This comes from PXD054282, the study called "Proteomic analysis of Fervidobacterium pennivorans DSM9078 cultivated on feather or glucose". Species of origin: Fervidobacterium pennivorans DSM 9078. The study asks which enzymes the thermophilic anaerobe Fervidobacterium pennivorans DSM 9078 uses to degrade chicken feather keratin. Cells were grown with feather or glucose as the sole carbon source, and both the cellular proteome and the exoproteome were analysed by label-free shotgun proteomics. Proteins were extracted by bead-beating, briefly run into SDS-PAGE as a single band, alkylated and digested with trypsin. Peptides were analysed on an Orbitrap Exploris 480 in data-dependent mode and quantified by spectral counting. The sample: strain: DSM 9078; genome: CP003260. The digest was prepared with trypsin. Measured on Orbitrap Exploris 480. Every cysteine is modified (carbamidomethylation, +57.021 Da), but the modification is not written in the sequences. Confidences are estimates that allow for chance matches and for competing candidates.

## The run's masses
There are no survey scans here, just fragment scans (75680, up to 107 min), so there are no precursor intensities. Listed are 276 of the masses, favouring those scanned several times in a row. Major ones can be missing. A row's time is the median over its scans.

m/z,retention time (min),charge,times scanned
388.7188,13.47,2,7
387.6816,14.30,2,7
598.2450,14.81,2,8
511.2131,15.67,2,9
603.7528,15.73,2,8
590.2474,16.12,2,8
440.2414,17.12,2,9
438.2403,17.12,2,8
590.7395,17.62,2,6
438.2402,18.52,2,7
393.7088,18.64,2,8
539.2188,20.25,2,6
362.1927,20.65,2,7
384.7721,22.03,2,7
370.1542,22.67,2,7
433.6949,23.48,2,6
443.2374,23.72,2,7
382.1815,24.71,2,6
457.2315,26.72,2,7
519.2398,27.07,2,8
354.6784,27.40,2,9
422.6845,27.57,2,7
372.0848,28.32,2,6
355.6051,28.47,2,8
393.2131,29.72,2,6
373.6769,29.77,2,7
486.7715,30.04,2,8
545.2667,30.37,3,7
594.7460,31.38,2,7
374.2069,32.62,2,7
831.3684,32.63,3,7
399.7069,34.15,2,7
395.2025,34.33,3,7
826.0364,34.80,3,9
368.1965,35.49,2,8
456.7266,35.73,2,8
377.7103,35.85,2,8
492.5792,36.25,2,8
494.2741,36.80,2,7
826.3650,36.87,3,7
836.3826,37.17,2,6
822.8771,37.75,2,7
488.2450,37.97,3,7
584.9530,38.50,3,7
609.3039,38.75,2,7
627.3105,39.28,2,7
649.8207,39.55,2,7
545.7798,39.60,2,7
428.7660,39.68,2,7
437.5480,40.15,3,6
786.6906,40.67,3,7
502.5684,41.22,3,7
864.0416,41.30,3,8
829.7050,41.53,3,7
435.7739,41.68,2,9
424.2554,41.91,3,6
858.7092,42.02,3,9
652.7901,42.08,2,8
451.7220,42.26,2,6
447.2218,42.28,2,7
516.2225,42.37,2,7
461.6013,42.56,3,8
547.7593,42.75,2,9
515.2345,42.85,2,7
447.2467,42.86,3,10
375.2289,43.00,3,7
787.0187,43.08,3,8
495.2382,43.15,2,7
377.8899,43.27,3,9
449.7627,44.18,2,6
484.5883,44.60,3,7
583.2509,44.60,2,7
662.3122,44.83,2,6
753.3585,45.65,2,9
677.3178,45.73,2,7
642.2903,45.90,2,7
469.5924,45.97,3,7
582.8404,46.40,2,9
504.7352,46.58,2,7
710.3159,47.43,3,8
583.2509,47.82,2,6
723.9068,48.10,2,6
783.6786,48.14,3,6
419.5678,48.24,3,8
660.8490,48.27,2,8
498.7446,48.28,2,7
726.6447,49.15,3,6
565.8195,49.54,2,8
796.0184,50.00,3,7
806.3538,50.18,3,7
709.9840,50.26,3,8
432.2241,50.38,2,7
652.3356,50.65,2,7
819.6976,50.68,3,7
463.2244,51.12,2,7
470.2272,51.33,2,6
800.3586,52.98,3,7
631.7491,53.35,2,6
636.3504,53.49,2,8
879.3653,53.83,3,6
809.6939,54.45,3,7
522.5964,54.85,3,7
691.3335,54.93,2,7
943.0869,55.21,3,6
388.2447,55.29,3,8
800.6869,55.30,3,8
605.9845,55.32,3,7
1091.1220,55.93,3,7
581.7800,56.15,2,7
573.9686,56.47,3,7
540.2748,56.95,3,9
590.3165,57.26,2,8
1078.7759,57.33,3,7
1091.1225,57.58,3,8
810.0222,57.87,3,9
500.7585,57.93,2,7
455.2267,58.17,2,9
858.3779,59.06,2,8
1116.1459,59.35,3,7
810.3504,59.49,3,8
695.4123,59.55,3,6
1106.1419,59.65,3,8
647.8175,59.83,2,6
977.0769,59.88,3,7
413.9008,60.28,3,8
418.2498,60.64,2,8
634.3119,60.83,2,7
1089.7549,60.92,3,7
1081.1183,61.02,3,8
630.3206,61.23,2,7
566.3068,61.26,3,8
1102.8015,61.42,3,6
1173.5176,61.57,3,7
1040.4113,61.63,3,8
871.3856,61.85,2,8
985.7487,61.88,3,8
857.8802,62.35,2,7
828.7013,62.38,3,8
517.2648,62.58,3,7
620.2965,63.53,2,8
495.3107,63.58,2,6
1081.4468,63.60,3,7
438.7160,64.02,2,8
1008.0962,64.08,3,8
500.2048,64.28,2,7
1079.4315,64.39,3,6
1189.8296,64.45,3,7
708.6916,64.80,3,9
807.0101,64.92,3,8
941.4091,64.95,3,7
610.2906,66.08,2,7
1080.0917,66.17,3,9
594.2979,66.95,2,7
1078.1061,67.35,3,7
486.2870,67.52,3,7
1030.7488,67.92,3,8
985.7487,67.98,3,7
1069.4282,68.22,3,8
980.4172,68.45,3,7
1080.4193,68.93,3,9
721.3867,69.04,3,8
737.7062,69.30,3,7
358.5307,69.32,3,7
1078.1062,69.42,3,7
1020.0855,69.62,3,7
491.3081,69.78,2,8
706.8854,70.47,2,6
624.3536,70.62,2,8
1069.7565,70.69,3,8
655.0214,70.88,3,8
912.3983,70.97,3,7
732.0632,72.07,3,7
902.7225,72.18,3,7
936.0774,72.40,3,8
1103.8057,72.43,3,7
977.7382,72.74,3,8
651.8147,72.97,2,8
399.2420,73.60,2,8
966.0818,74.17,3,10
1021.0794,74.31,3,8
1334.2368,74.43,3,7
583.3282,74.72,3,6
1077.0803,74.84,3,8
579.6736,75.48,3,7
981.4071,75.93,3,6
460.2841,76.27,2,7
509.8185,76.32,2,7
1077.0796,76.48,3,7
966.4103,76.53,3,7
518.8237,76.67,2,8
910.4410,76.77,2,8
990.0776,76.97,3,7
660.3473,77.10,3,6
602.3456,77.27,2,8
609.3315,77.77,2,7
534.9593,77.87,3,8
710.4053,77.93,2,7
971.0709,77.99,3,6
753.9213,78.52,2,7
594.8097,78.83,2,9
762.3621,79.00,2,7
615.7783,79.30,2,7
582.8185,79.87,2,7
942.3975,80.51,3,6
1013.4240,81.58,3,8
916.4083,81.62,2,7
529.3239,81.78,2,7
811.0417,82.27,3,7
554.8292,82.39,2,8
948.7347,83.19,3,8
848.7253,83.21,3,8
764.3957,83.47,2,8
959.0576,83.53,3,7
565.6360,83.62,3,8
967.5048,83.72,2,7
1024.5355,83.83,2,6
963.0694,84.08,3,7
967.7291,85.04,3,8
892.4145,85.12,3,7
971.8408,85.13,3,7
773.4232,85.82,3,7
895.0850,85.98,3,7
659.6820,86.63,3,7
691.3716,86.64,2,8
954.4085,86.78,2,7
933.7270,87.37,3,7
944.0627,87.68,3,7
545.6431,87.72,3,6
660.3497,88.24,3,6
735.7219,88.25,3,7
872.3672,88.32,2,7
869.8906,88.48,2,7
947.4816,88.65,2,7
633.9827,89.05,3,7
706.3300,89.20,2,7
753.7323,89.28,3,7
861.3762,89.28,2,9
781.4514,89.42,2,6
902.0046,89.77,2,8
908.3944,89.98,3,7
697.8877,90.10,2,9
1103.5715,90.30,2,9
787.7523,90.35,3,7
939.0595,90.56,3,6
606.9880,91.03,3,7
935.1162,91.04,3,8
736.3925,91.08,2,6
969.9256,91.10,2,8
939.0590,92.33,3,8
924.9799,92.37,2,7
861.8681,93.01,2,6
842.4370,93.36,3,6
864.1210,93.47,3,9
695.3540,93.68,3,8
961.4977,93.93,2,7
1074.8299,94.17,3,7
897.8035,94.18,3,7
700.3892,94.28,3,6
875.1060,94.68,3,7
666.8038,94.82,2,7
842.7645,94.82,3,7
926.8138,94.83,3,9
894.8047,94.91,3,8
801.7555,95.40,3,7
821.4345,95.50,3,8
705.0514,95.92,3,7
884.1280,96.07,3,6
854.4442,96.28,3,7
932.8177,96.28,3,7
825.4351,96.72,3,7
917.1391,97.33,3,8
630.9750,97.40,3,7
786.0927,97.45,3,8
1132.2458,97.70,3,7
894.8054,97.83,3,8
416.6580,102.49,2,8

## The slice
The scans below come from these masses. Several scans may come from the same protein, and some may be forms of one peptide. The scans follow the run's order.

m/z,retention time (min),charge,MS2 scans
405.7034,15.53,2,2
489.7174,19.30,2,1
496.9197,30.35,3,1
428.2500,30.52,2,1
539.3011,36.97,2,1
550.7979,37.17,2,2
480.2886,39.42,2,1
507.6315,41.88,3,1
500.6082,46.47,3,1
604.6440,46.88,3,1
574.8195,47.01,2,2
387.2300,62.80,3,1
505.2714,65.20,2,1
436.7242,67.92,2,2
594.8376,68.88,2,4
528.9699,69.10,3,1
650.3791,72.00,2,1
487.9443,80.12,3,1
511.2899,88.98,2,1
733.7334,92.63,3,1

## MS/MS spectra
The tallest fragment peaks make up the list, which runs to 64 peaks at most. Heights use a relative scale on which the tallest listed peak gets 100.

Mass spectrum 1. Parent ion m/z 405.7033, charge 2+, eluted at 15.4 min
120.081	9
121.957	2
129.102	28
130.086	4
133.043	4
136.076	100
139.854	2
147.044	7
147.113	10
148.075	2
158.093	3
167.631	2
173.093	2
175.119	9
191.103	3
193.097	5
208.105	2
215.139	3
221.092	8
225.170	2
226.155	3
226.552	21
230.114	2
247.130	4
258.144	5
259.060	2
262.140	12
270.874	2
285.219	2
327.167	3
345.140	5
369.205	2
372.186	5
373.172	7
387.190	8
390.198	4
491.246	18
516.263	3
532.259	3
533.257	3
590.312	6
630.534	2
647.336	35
Suggested sequence: YGVTQDK
Confidence in the match: firm, 99%
Peaks accounted for: [(129.10, "y1-H2O"), (130.09, "y1-NH3"), (136.08, "Imm-Y"), (147.11, "y1"), (193.10, "a2"), (221.09, "b2"), (230.11, "int(TQ)"), (258.14, "int(GVT)"), (262.14, "y2"), (345.14, "int(TQD)"), (372.19, "y3-H2O"), (373.17, "y3-NH3"), (390.20, "y3"), (491.25, "y4"), (590.31, "y5"), (647.34, "y6")]

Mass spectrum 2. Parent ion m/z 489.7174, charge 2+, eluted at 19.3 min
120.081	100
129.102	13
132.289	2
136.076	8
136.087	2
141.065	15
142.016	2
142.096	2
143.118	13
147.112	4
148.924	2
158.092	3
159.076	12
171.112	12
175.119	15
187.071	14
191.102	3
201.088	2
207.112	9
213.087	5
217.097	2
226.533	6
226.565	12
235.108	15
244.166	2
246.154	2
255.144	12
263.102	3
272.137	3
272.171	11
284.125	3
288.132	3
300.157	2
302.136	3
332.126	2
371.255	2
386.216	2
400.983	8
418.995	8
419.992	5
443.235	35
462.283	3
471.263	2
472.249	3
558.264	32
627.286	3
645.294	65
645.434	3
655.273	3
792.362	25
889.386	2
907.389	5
Suggested sequence: ADFSDGNPR
Confidence in the match: firm, 99%
Peaks accounted for: [(120.08, "Imm-F"), (158.09, "y1-NH3"), (159.08, "a2"), (175.12, "y1"), (187.07, "b2"), (207.11, "int(FS-CO)"), (217.10, "int(FS-H2O)"), (235.11, "int(FS)"), (255.14, "y2-NH3"), (263.10, "int(DF)"), (272.17, "y2"), (386.22, "y3"), (443.24, "y4"), (558.26, "y5"), (627.29, "y6-H2O"), (645.29, "y6"), (792.36, "y7"), (889.39, "y8-H2O"), (907.39, "y8")]

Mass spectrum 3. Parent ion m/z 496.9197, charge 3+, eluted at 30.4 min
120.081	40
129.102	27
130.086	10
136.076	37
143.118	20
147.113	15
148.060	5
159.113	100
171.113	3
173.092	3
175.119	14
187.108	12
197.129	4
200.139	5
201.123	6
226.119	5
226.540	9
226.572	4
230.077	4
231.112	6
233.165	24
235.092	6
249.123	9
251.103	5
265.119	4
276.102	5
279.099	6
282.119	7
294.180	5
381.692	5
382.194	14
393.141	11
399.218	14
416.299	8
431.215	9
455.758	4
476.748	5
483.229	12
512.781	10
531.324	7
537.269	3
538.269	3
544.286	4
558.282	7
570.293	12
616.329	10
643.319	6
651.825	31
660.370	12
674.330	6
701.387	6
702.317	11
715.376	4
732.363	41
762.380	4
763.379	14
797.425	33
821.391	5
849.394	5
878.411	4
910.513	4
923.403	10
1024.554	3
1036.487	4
Suggested sequence: SVYDNIHEDKLR
Confidence in the match: firm, 99%
Peaks accounted for: [(136.08, "Imm-Y"), (159.11, "a2"), (175.12, "y1"), (187.11, "b2"), (200.14, "y3-NH3²⁺"), (230.08, "int(DN)"), (251.10, "int(YD-CO)"), (279.10, "int(YD)"), (393.14, "int(YDN)"), (399.22, "y6²⁺"), (416.30, "y3"), (455.76, "y7²⁺"), (512.78, "y8²⁺"), (531.32, "y4"), (570.29, "y9²⁺"), (643.32, "y10-NH3²⁺"), (651.83, "y10²⁺"), (660.37, "y5"), (797.43, "y6"), (910.51, "y7"), (1024.55, "y8")]

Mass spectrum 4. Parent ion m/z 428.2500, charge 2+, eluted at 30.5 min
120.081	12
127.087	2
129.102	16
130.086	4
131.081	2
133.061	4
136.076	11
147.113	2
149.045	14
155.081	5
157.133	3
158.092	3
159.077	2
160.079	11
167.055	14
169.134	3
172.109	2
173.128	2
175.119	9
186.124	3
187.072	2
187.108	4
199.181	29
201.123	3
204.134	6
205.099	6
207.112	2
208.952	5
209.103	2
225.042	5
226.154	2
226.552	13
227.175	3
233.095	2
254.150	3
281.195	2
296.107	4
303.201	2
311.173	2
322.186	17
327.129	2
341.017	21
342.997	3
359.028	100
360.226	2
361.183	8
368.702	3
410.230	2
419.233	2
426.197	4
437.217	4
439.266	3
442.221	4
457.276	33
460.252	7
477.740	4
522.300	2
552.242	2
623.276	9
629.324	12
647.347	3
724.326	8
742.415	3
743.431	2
Suggested sequence: LIGDPGVGK
Confidence in the match: firm, 99%
Peaks accounted for: [(129.10, "y1-H2O"), (130.09, "y1-NH3"), (147.11, "y1"), (186.12, "y2-H2O"), (187.11, "y2-NH3"), (199.18, "a2"), (204.13, "y2"), (227.18, "b2"), (254.15, "int(PGV)"), (303.20, "y3"), (311.17, "int(PGVG)"), (327.13, "int(GDPG)"), (360.23, "y4"), (457.28, "y5"), (629.32, "y7"), (742.42, "y8")]

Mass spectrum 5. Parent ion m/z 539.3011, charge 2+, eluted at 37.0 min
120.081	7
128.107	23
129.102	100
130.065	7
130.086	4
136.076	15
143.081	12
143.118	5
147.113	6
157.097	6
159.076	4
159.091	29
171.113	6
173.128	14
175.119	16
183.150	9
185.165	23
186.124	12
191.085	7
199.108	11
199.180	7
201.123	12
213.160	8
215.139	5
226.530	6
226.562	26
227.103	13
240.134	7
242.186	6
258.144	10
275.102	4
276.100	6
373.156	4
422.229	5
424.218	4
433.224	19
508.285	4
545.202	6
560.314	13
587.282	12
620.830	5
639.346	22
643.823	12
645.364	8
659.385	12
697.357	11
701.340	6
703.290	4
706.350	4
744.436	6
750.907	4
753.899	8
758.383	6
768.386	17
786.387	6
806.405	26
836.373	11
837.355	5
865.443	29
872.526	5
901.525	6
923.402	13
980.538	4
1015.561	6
Suggested sequence: IVPETTVYR
Confidence in the match: firm, 98%
Peaks accounted for: [(136.08, "Imm-Y"), (175.12, "y1"), (185.17, "a2"), (213.16, "b2"), (424.22, "y7-H2O²⁺"), (433.22, "y7²⁺"), (639.35, "y5"), (768.39, "y6"), (865.44, "y7")]

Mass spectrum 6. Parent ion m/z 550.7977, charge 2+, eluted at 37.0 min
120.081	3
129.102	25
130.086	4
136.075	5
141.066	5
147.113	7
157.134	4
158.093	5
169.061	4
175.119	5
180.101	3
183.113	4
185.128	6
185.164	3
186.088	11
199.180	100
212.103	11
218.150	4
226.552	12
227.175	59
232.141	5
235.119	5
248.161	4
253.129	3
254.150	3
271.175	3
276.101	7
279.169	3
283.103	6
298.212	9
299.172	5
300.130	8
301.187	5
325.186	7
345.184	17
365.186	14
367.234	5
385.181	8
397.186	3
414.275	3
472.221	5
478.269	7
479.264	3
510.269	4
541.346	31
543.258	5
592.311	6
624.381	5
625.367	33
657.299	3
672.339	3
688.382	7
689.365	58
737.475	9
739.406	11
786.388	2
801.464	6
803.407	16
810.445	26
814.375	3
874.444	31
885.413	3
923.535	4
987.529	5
Suggested sequence: NGQLM[+15.9949]PVIGR
Confidence in the match: good, 90%
Peaks accounted for: [(158.09, "y1-NH3"), (175.12, "y1"), (232.14, "y2"), (271.18, "y5²⁺"), (283.10, "b3-NH3"), (300.13, "b3"), (541.35, "y5"), (624.38, "y6-CH4SO"), (657.30, "b6"), (688.38, "y6"), (801.46, "y7")]
Probable co-eluting peptide: LLANPNIM[+15.9949]AK (2+), giving y1 147.11, y2 218.15, b2 227.18, b3 298.21, y3 365.19, y4 478.27, y5 592.31, y6 689.37, y7 803.41, y8 874.44, y9 987.53

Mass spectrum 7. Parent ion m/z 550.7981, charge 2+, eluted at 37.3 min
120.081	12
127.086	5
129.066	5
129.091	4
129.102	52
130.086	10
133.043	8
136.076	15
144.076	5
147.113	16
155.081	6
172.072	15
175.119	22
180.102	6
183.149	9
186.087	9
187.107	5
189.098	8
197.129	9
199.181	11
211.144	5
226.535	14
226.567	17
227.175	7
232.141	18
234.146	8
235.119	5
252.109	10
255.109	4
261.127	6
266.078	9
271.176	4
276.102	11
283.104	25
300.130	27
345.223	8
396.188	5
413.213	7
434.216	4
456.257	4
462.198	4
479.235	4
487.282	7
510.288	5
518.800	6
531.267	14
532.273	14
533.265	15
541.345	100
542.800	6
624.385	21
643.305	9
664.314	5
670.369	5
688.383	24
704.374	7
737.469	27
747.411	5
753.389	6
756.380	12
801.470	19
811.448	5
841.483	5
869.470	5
Same precursor as scan 6 and at about the same time. Recurring here: scan 6's b3, y1, y2, y5, y5²⁺, y6 and y7.
Suggested sequence: NGQLM[+15.9949]PVIGR
Confidence in the match: firm, 99%
Peaks accounted for: [(144.08, "a2"), (172.07, "b2"), (175.12, "y1"), (232.14, "y2"), (271.18, "y5²⁺"), (283.10, "b3-NH3"), (300.13, "b3"), (345.22, "y3"), (396.19, "b4-NH3"), (413.21, "b4"), (518.80, "prec-CH4SO²⁺"), (541.35, "y5"), (624.39, "y6-CH4SO"), (688.38, "y6"), (737.47, "y7-CH4SO"), (756.38, "b7"), (801.47, "y7"), (869.47, "b8")]

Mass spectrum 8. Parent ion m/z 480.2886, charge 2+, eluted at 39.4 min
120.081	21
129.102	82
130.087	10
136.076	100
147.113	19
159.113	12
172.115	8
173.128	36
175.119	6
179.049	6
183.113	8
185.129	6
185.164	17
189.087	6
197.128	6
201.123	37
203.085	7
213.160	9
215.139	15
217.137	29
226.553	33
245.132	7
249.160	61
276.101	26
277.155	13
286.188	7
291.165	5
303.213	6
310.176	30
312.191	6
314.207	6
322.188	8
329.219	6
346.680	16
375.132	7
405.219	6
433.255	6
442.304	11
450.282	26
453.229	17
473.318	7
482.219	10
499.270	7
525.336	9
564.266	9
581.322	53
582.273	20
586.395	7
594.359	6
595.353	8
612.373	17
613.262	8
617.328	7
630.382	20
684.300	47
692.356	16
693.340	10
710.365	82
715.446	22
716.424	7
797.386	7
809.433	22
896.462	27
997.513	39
Suggested sequence: MIEILGRK
Confidence in the match: good, 90%
Peaks accounted for: [(129.10, "y1-H2O"), (130.09, "y1-NH3"), (147.11, "y1"), (217.14, "a2"), (245.13, "b2"), (286.19, "y2-NH3"), (303.21, "y2"), (473.32, "y4"), (715.45, "y6")]
Probable co-eluting peptide: KTVITSVEMFRK (3+), giving b3 329.22, b4 442.30, y3 450.28, y4 581.32, b6 630.38, y5 710.37, y6 809.43, y7 896.46, y8 997.51

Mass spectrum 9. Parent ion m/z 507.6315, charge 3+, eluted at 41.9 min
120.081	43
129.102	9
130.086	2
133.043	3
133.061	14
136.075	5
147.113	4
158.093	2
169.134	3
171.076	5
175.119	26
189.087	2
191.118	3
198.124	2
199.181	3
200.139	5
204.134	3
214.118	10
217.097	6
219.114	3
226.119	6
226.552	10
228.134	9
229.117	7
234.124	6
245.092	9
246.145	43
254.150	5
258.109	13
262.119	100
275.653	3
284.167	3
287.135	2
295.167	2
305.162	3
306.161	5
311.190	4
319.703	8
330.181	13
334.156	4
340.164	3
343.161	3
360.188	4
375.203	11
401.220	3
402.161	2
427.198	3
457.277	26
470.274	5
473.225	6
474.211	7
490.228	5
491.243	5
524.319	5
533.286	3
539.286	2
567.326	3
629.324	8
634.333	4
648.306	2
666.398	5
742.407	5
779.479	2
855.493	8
Compared with scan 4, the neutral mass is about 665.39 Da heavier. Shared peaks include that scan's y1, y2, y5, y7 and y8.
Suggested sequence: IKNNPVLIGDPGVGK
Confidence in the match: firm, 98%
Peaks accounted for: [(129.10, "y1-H2O"), (130.09, "y1-NH3"), (147.11, "y1"), (204.13, "y2"), (275.65, "b5-NH3²⁺"), (284.17, "b5²⁺"), (306.16, "y7-H2O²⁺"), (457.28, "y5"), (470.27, "b4"), (567.33, "b5"), (629.32, "y7"), (666.40, "b6"), (742.41, "y8"), (779.48, "b7"), (855.49, "y9")]

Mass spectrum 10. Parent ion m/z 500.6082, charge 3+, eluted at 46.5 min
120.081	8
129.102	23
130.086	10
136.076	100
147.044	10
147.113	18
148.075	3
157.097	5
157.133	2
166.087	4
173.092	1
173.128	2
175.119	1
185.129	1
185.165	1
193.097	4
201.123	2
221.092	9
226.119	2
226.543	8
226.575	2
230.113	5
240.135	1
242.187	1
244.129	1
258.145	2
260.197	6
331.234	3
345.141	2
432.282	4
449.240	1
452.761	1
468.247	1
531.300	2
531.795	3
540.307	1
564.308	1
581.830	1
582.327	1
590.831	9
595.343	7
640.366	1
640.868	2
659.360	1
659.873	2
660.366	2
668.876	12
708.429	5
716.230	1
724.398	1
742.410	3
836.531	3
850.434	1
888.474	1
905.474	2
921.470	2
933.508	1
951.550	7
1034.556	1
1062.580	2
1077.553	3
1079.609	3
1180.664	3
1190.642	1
Relative to scan 1, the neutral mass is about 689.41 Da heavier. The peaks in common include that scan's b2 and y1. Shifted by that mass: that scan's y2 to 951.55 (y8 here), y3 to 1079.61 (y9 here), y4 to 1180.66 (y10 here).
Suggested sequence: YGVTQDKLYTAIK
Confidence in the match: firm, 99%
Peaks accounted for: [(129.10, "y1-H2O"), (130.09, "y1-NH3"), (136.08, "Imm-Y"), (147.11, "y1"), (157.10, "int(GV)"), (157.13, "int(AI-CO)"), (173.09, "int(TA)"), (173.13, "int(VT-CO)"), (185.13, "int(AI)"), (193.10, "a2"), (201.12, "int(VT)"), (221.09, "b2"), (230.11, "int(TQ)"), (240.14, "int(GVT-H2O)"), (242.19, "y2-H2O"), (244.13, "int(DK)"), (258.15, "int(GVT)"), (260.20, "y2"), (331.23, "y3"), (345.14, "int(TQD)"), (432.28, "y4"), (449.24, "int(LYTA)"), (531.30, "y9-H2O²⁺"), (531.80, "y9-NH3²⁺"), (540.31, "y9²⁺"), (581.83, "y10-H2O²⁺"), (582.33, "y10-H2O²⁺ iso1"), (590.83, "y10²⁺"), (595.34, "y5"), (640.37, "y11²⁺"), (640.87, "y11²⁺ iso1"), (659.87, "y12-H2O²⁺"), (660.37, "y12-NH3²⁺"), (668.88, "y12²⁺"), (708.43, "y6"), (836.53, "y7"), (905.47, "b8"), (951.55, "y8"), (1062.58, "y9-NH3"), (1079.61, "y9"), (1180.66, "y10")]

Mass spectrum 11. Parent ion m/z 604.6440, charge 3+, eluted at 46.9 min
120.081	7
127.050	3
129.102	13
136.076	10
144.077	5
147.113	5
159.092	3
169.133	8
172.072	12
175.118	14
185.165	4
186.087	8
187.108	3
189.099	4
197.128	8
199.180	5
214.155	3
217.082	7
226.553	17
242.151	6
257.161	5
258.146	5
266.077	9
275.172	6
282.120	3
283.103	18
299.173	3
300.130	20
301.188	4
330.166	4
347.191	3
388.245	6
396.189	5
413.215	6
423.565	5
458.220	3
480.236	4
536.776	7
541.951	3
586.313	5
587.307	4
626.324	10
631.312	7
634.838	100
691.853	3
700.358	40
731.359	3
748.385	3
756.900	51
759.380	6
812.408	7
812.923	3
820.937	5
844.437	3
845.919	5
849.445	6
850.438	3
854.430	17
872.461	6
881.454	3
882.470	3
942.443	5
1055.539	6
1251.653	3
Relative to scan 7, the neutral mass is about 711.33 Da heavier. Shared peaks include scan 7's b2, b3, b4 and y1.
Suggested sequence: NGQLMPVIGRDNEVNR
Confidence in the match: firm, 99%
Peaks accounted for: [(144.08, "a2"), (169.13, "int(PV-CO)"), (172.07, "b2"), (175.12, "y1"), (186.09, "int(GQ)"), (197.13, "int(PV)"), (214.16, "int(QL-CO)"), (242.15, "int(QL)"), (282.12, "b3-H2O"), (283.10, "b3-NH3"), (299.17, "int(GQL)"), (300.13, "b3"), (396.19, "b4-NH3"), (413.22, "b4"), (480.24, "y8²⁺"), (536.78, "y9²⁺"), (586.31, "y10²⁺"), (626.32, "y11-NH3²⁺"), (631.31, "y5"), (634.84, "y11²⁺"), (700.36, "y12²⁺"), (748.39, "y13-NH3²⁺"), (756.90, "y13²⁺"), (820.94, "y14²⁺"), (849.45, "y15²⁺"), (942.44, "y8-NH3"), (1251.65, "y11-NH3")]

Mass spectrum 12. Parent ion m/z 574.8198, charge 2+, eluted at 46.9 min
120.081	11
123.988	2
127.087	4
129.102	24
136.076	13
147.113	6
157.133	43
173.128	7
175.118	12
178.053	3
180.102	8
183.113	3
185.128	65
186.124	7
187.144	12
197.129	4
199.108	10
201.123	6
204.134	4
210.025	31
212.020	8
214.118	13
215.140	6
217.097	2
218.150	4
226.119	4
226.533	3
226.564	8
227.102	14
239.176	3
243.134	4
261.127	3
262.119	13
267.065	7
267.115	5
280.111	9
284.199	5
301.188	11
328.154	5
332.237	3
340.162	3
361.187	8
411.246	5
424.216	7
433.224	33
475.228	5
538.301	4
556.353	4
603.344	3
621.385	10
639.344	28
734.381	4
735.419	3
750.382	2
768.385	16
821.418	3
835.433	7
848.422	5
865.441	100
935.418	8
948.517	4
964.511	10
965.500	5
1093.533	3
Against scan 5, the neutral mass is about 71.04 Da heavier. Shared peaks include scan 5's y1, y5, y6, y7 and y7²⁺. Shifted by that mass: scan 5's b2 to 284.20 (b3 here).
Suggested sequence: AIVPETTVYR
Confidence in the match: firm, 99%
Peaks accounted for: [(136.08, "Imm-Y"), (157.13, "a2"), (173.13, "int(TV-CO)"), (175.12, "y1"), (183.11, "int(TV-H2O)"), (185.13, "b2"), (197.13, "int(VP)"), (199.11, "int(PE-CO)"), (201.12, "int(TV)"), (227.10, "int(PE)"), (284.20, "b3"), (424.22, "y7-H2O²⁺"), (433.22, "y7²⁺"), (538.30, "y4"), (639.34, "y5"), (750.38, "y6-H2O"), (768.39, "y6"), (848.42, "y7-NH3"), (865.44, "y7"), (964.51, "y8")]

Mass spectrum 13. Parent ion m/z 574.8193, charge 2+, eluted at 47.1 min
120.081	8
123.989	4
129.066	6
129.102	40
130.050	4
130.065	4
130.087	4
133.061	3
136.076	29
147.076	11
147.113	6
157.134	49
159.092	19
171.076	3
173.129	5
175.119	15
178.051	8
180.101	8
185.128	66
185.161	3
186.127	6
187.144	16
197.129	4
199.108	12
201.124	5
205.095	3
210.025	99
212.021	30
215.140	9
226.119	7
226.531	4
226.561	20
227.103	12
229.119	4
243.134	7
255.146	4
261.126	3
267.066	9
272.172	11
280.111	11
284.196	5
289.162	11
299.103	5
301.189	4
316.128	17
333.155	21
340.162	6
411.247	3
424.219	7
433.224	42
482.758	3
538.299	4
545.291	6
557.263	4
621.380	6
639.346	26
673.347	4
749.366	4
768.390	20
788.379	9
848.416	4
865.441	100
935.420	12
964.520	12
Same precursor as scan 12 and at about the same time. The peaks in common include scan 12's b2, b3, y1, y4, y5, y6, y7 and y7²⁺.
Suggested sequence: AIVPETTVYR
Confidence in the match: firm, 99%
Peaks accounted for: [(136.08, "Imm-Y"), (157.13, "a2"), (173.13, "int(TV-CO)"), (175.12, "y1"), (185.13, "b2"), (197.13, "int(VP)"), (199.11, "int(PE-CO)"), (201.12, "int(TV)"), (227.10, "int(PE)"), (284.20, "b3"), (424.22, "y7-H2O²⁺"), (433.22, "y7²⁺"), (482.76, "y8²⁺"), (538.30, "y4"), (639.35, "y5"), (768.39, "y6"), (848.42, "y7-NH3"), (865.44, "y7")]

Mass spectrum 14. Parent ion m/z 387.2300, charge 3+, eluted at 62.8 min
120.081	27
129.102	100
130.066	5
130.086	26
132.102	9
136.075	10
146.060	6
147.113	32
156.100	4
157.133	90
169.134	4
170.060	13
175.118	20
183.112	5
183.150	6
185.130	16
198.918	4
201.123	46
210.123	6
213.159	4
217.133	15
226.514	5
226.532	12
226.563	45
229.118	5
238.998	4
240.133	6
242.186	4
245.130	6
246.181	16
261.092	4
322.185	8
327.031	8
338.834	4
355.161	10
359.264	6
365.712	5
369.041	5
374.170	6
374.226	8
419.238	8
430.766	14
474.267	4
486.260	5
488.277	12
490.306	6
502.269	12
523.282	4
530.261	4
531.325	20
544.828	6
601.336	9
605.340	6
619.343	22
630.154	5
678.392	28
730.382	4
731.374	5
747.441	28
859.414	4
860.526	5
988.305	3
Suggested sequence: ALDIKEMLVK
Confidence in the match: firm, 99%
Peaks accounted for: [(129.10, "y1-H2O"), (130.09, "y1-NH3"), (147.11, "y1"), (157.13, "a2"), (185.13, "b2"), (246.18, "y2"), (359.26, "y3"), (365.71, "y6-NH3²⁺"), (374.23, "y6²⁺"), (430.77, "y7²⁺"), (488.28, "y8²⁺"), (490.31, "y4"), (502.27, "int(IKEM)"), (544.83, "y9²⁺"), (601.34, "y5-H2O"), (619.34, "y5"), (747.44, "y6"), (860.53, "y7")]

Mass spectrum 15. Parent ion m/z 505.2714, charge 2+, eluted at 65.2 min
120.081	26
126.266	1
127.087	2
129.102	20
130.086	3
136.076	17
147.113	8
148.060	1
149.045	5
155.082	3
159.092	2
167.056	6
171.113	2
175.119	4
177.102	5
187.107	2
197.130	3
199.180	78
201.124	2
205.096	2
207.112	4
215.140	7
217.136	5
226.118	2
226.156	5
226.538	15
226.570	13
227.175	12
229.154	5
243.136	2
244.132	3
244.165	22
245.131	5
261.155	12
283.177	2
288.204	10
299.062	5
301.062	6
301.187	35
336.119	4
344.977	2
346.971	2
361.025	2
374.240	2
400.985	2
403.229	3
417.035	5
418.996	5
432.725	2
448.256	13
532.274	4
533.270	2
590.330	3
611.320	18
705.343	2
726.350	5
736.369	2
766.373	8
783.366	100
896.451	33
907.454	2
Suggested sequence: LLGDYFGPK
Confidence in the match: firm, 99%
Peaks accounted for: [(120.08, "Imm-F"), (127.09, "int(GP-CO)"), (129.10, "y1-H2O"), (130.09, "y1-NH3"), (136.08, "Imm-Y"), (147.11, "y1"), (155.08, "int(GP)"), (171.11, "int(LG)"), (177.10, "int(FG-CO)"), (199.18, "a2"), (205.10, "int(FG)"), (226.16, "y2-H2O"), (227.18, "b2"), (244.17, "y2"), (283.18, "y3-H2O"), (301.19, "y3"), (336.12, "int(GDY)"), (448.26, "y4"), (611.32, "y5"), (726.35, "y6"), (766.37, "b7"), (783.37, "y7"), (896.45, "y8")]

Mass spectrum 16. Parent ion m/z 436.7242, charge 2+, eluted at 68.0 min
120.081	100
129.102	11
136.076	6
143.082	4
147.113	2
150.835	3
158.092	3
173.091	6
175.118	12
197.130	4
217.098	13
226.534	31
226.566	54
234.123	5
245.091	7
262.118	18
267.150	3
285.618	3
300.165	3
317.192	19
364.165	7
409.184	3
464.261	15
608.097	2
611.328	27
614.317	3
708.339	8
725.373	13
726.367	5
Suggested sequence: FNFFAAR
Confidence in the match: firm, 99%
Peaks accounted for: [(120.08, "Imm-F"), (143.08, "int(AA)"), (158.09, "y1-NH3"), (175.12, "y1"), (234.12, "a2"), (245.09, "b2-NH3"), (262.12, "b2"), (300.17, "y3-NH3"), (317.19, "y3"), (409.18, "b3"), (464.26, "y4"), (611.33, "y5"), (708.34, "y6-NH3"), (725.37, "y6")]

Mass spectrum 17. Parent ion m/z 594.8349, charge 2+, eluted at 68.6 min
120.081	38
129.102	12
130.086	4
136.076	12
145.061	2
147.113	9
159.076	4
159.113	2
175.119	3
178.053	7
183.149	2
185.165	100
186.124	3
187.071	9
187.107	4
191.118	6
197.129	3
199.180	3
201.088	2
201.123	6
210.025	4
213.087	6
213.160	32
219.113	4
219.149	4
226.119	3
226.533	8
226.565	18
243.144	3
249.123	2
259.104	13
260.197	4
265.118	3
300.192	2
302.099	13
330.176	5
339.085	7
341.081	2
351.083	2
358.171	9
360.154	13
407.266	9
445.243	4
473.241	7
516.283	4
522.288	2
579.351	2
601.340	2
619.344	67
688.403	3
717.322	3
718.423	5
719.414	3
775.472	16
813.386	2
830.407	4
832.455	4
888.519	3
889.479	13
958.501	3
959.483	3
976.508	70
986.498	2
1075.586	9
Suggested sequence: IVSGNVPDFLK
Confidence in the match: firm, 99%
Peaks accounted for: [(120.08, "Imm-F"), (129.10, "y1-H2O"), (130.09, "y1-NH3"), (145.06, "int(SG)"), (147.11, "y1"), (159.11, "int(VS-CO)"), (185.17, "a2"), (187.11, "int(VS)"), (197.13, "int(VP)"), (213.09, "int(PD)"), (213.16, "b2"), (259.10, "int(SGN)"), (260.20, "y2"), (300.19, "b3"), (358.17, "int(VSGN)"), (360.15, "int(PDF)"), (407.27, "y3"), (445.24, "y8²⁺"), (473.24, "int(PDFL)"), (522.29, "y4"), (601.34, "y5-H2O"), (619.34, "y5"), (718.42, "y6"), (832.46, "y7"), (889.48, "y8"), (958.50, "y9-H2O"), (959.48, "y9-NH3"), (976.51, "y9"), (1075.59, "y10")]

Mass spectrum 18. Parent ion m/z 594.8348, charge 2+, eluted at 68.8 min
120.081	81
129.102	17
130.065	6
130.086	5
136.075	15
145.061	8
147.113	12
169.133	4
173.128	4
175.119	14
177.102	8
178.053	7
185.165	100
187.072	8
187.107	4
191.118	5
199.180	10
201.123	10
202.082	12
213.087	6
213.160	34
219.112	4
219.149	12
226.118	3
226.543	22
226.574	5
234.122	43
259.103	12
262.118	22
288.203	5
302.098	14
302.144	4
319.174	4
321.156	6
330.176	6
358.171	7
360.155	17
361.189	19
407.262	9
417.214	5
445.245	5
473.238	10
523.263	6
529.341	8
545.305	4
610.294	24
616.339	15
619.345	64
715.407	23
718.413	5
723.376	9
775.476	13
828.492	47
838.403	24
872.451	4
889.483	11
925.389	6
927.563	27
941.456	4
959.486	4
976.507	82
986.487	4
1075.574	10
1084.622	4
Same precursor as scan 17 and at about the same time. Recurring here: that scan's y1, y3, y5, y6, y8, y8²⁺, y9 and y10.
Suggested sequence: IVSGNVPDFLK
Confidence in the match: firm, 99%
Peaks accounted for: [(120.08, "Imm-F"), (129.10, "y1-H2O"), (130.09, "y1-NH3"), (145.06, "int(SG)"), (147.11, "y1"), (185.17, "a2"), (187.11, "int(VS)"), (213.09, "int(PD)"), (213.16, "b2"), (259.10, "int(SGN)"), (358.17, "int(VSGN)"), (360.16, "int(PDF)"), (407.26, "y3"), (445.25, "y8²⁺"), (473.24, "int(PDFL)"), (619.35, "y5"), (718.41, "y6"), (872.45, "y8-NH3"), (889.48, "y8"), (959.49, "y9-NH3"), (976.51, "y9"), (1075.57, "y10")]
Probable co-eluting peptide: NFVLVAQEIR (2+), giving y1 175.12, b2 262.12, y2 288.20, b3 361.19, y4 545.31, y5 616.34, y6 715.41, y7 828.49, y8 927.56

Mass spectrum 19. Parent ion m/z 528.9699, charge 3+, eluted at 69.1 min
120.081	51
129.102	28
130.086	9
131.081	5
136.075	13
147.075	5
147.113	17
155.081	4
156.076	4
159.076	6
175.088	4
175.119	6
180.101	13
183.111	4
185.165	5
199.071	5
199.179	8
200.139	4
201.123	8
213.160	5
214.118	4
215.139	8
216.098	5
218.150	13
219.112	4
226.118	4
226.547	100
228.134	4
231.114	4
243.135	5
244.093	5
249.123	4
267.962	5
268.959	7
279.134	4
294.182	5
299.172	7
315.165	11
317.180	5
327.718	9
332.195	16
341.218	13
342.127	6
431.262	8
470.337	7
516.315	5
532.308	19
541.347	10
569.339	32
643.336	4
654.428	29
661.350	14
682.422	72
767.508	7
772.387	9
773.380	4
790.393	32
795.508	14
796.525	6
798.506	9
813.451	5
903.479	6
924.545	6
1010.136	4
Suggested sequence: ERLGLLIEETVNAK
Confidence in the match: firm, 99%
Peaks accounted for: [(129.10, "y1-H2O"), (130.09, "y1-NH3"), (147.11, "y1"), (200.14, "y2-H2O"), (201.12, "y2-NH3"), (218.15, "y2"), (315.17, "y3-NH3"), (332.20, "y3"), (431.26, "y4"), (532.31, "y5"), (541.35, "a5"), (569.34, "b5"), (643.34, "y6-H2O"), (654.43, "a6"), (661.35, "y6"), (682.42, "b6"), (767.51, "a7"), (772.39, "y7-H2O"), (790.39, "y7"), (795.51, "b7"), (903.48, "y8"), (924.55, "b8")]

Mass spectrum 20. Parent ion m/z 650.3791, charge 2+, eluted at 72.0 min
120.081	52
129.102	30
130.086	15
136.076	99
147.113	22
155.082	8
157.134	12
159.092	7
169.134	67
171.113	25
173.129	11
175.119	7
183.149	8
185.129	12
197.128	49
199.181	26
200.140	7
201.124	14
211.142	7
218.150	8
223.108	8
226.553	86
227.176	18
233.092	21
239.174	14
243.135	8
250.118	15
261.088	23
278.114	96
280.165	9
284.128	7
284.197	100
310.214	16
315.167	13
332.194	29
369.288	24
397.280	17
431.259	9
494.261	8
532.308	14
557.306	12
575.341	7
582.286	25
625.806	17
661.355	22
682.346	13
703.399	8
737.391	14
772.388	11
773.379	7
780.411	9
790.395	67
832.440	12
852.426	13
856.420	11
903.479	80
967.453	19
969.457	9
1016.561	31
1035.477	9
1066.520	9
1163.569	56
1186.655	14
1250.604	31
Against scan 19, this peptide measures about 285.14 Da lighter. The peaks in common include that scan's y1, y2, y3, y4, y5, y6, y7 and y8. Moved by the same mass: scan 19's b5 to 284.20 (b3 here), b6 to 397.28 (b4 here).
Suggested sequence: LGLLIEETVNAK
Confidence in the match: firm, 99%
Peaks accounted for: [(129.10, "y1-H2O"), (130.09, "y1-NH3"), (147.11, "y1"), (171.11, "b2"), (200.14, "y2-H2O"), (201.12, "y2-NH3"), (218.15, "y2"), (284.20, "b3"), (315.17, "y3-NH3"), (332.19, "y3"), (369.29, "a4"), (397.28, "b4"), (431.26, "y4"), (532.31, "y5"), (661.36, "y6"), (772.39, "y7-H2O"), (790.40, "y7"), (903.48, "y8"), (1016.56, "y9"), (1186.66, "y11")]
Probable co-eluting peptide: YNLPVLSPVDDEGRFTK (3+), giving b2 278.11, y6 737.39, y7 852.43, y8 967.45, y9 1066.52, y10 1163.57, y11 1250.60

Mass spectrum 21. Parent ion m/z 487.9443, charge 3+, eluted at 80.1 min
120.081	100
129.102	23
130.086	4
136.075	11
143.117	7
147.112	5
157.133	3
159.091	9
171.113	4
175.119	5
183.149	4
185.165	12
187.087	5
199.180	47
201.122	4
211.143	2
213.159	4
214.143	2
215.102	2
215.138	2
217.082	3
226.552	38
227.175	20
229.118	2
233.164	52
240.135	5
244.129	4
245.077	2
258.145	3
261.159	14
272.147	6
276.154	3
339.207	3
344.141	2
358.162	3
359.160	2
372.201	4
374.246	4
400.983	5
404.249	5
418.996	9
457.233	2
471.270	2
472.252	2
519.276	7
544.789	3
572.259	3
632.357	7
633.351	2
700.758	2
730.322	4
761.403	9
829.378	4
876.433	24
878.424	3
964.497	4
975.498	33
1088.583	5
Suggested sequence: FLLIVDELDKEK
Confidence in the match: firm, 99%
Peaks accounted for: [(120.08, "Imm-F"), (129.10, "y1-H2O"), (130.09, "y1-NH3"), (147.11, "y1"), (185.17, "int(IV-CO)"), (199.18, "int(LL-CO)"), (201.12, "int(LD-CO)"), (213.16, "int(IV)"), (215.10, "int(VD)"), (217.08, "int(DE-CO)"), (227.18, "int(LL)"), (229.12, "int(LD)"), (233.16, "a2"), (244.13, "int(DK)"), (245.08, "int(DE)"), (258.15, "y2-H2O"), (261.16, "b2"), (276.15, "y2"), (358.16, "int(DEL)"), (372.20, "y6-H2O²⁺"), (374.25, "b3"), (404.25, "y3"), (519.28, "y4"), (544.79, "y9²⁺"), (632.36, "y5"), (761.40, "y6"), (876.43, "y7"), (975.50, "y8"), (1088.58, "y9")]

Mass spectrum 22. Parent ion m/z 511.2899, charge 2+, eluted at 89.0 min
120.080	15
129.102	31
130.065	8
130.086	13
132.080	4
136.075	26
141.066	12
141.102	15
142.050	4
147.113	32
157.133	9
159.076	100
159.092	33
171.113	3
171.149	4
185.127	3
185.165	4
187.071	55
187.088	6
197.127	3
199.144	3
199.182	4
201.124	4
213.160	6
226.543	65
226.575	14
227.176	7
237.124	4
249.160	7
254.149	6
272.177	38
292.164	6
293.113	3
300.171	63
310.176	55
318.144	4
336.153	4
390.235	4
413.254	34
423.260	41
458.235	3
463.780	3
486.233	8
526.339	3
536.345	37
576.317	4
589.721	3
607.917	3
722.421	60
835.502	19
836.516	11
Suggested sequence: DALWILYK
Confidence in the match: firm, 99%
Peaks accounted for: [(129.10, "y1-H2O"), (130.09, "y1-NH3"), (136.08, "Imm-Y"), (147.11, "y1"), (157.13, "int(AL-CO)"), (159.08, "a2"), (159.09, "Imm-W"), (185.13, "int(AL)"), (187.07, "b2"), (199.18, "int(IL-CO)"), (227.18, "int(IL)"), (272.18, "int(LW-CO)"), (292.16, "y2-H2O"), (300.17, "int(LW)"), (310.18, "y2"), (413.25, "int(LWI)"), (423.26, "y3"), (486.23, "b4"), (526.34, "int(LWIL)"), (536.35, "y4"), (576.32, "int(WILY)"), (722.42, "y5"), (835.50, "y6")]

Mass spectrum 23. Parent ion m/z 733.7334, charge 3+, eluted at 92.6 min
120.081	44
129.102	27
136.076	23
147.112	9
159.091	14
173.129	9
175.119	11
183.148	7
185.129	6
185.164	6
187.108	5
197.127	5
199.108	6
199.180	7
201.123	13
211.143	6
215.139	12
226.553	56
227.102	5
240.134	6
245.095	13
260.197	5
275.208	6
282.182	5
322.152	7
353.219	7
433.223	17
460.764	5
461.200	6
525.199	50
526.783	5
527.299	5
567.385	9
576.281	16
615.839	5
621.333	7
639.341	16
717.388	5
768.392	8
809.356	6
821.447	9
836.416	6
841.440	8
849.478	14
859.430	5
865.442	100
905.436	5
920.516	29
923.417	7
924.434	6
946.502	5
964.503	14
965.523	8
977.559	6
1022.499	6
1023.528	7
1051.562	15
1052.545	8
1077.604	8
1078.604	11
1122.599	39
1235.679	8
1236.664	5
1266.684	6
Against scan 12, this peptide measures about 1050.55 Da heavier. Recurring here: scan 12's y1, y5, y6, y7, y7²⁺ and y8. Moved by the same mass: that scan's b2 to 1235.68 (b12 here).
Suggested sequence: VGTDHLLLAMAIVPETTVYR
Confidence in the match: good, 90%
Peaks accounted for: [(129.10, "a2"), (136.08, "Imm-Y"), (173.13, "int(TV-CO)"), (175.12, "y1"), (185.13, "int(LA)"), (197.13, "int(VP)"), (199.11, "int(PE-CO)"), (201.12, "int(TV)"), (227.10, "int(PE)"), (240.13, "b3-H2O"), (433.22, "y7²⁺"), (460.76, "b9²⁺"), (621.33, "y5-H2O"), (639.34, "y5"), (768.39, "y6"), (849.48, "b8"), (865.44, "y7"), (920.52, "b9"), (946.50, "y8-H2O"), (964.50, "y8"), (1051.56, "b10"), (1077.60, "y9"), (1122.60, "b11"), (1235.68, "b12")]

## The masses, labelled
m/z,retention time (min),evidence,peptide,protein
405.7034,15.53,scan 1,YGVTQDK,"ATPase with chaperone activity, ATP-binding subunit (H9UA35)"
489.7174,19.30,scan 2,ADFSDGNPR,ATPase (H9U9W9)
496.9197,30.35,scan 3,SVYDNIHEDKLR,ATPase (H9U9W9)
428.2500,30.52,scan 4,LIGDPGVGK,"ATPase with chaperone activity, ATP-binding subunit (H9UA35)"
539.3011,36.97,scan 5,IVPETTVYR,"ATPase with chaperone activity, ATP-binding subunit (H9UA35)"
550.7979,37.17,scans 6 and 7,NGQLM[+15.9949]PVIGR,"ATPase with chaperone activity, ATP-binding subunit (H9UA35)"
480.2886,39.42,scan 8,MIEILGRK,"ATPase with chaperone activity, ATP-binding subunit (H9UA35)"
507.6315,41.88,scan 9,IKNNPVLIGDPGVGK,"ATPase with chaperone activity, ATP-binding subunit (H9UA35)"
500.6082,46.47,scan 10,YGVTQDKLYTAIK,"ATPase with chaperone activity, ATP-binding subunit (H9UA35)"
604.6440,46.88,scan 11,NGQLMPVIGRDNEVNR,"ATPase with chaperone activity, ATP-binding subunit (H9UA35)"
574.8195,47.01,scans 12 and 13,AIVPETTVYR,"ATPase with chaperone activity, ATP-binding subunit (H9UA35)"
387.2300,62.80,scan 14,ALDIKEMLVK,ATPase (H9U9W9)
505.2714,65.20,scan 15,LLGDYFGPK,ATPase (H9U9W9)
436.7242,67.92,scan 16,FNFFAAR,ATPase (H9U9W9)
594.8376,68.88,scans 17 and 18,IVSGNVPDFLK,"ATPase with chaperone activity, ATP-binding subunit (H9UA35)"
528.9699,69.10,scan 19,ERLGLLIEETVNAK,ATPase (H9U9W9)
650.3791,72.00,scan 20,LGLLIEETVNAK,ATPase (H9U9W9)
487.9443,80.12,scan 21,FLLIVDELDKEK,ATPase (H9U9W9)
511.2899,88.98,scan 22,DALWILYK,ATPase (H9U9W9)
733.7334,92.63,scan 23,VGTDHLLLAMAIVPETTVYR,"ATPase with chaperone activity, ATP-binding subunit (H9UA35)"

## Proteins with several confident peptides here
- Scans 1, 4, 5, 6, 7, 8, 9, 10, 11, 12, 13, 17, 18 and 23: 11 peptides of ATPase with chaperone activity, ATP-binding subunit (Ferpe_0227, H9UA35). These scans cover residues 111-130, 135-147, 177-215 and 226-236 of its 739 residues.
- Scans 2, 3, 14, 15, 16, 19, 20, 21 and 22: 9 peptides of ATPase (Ferpe_0159, H9U9W9). These scans cover residues 147-167, 170-181, 243-252, 270-298 and 330-338 of its 386 residues.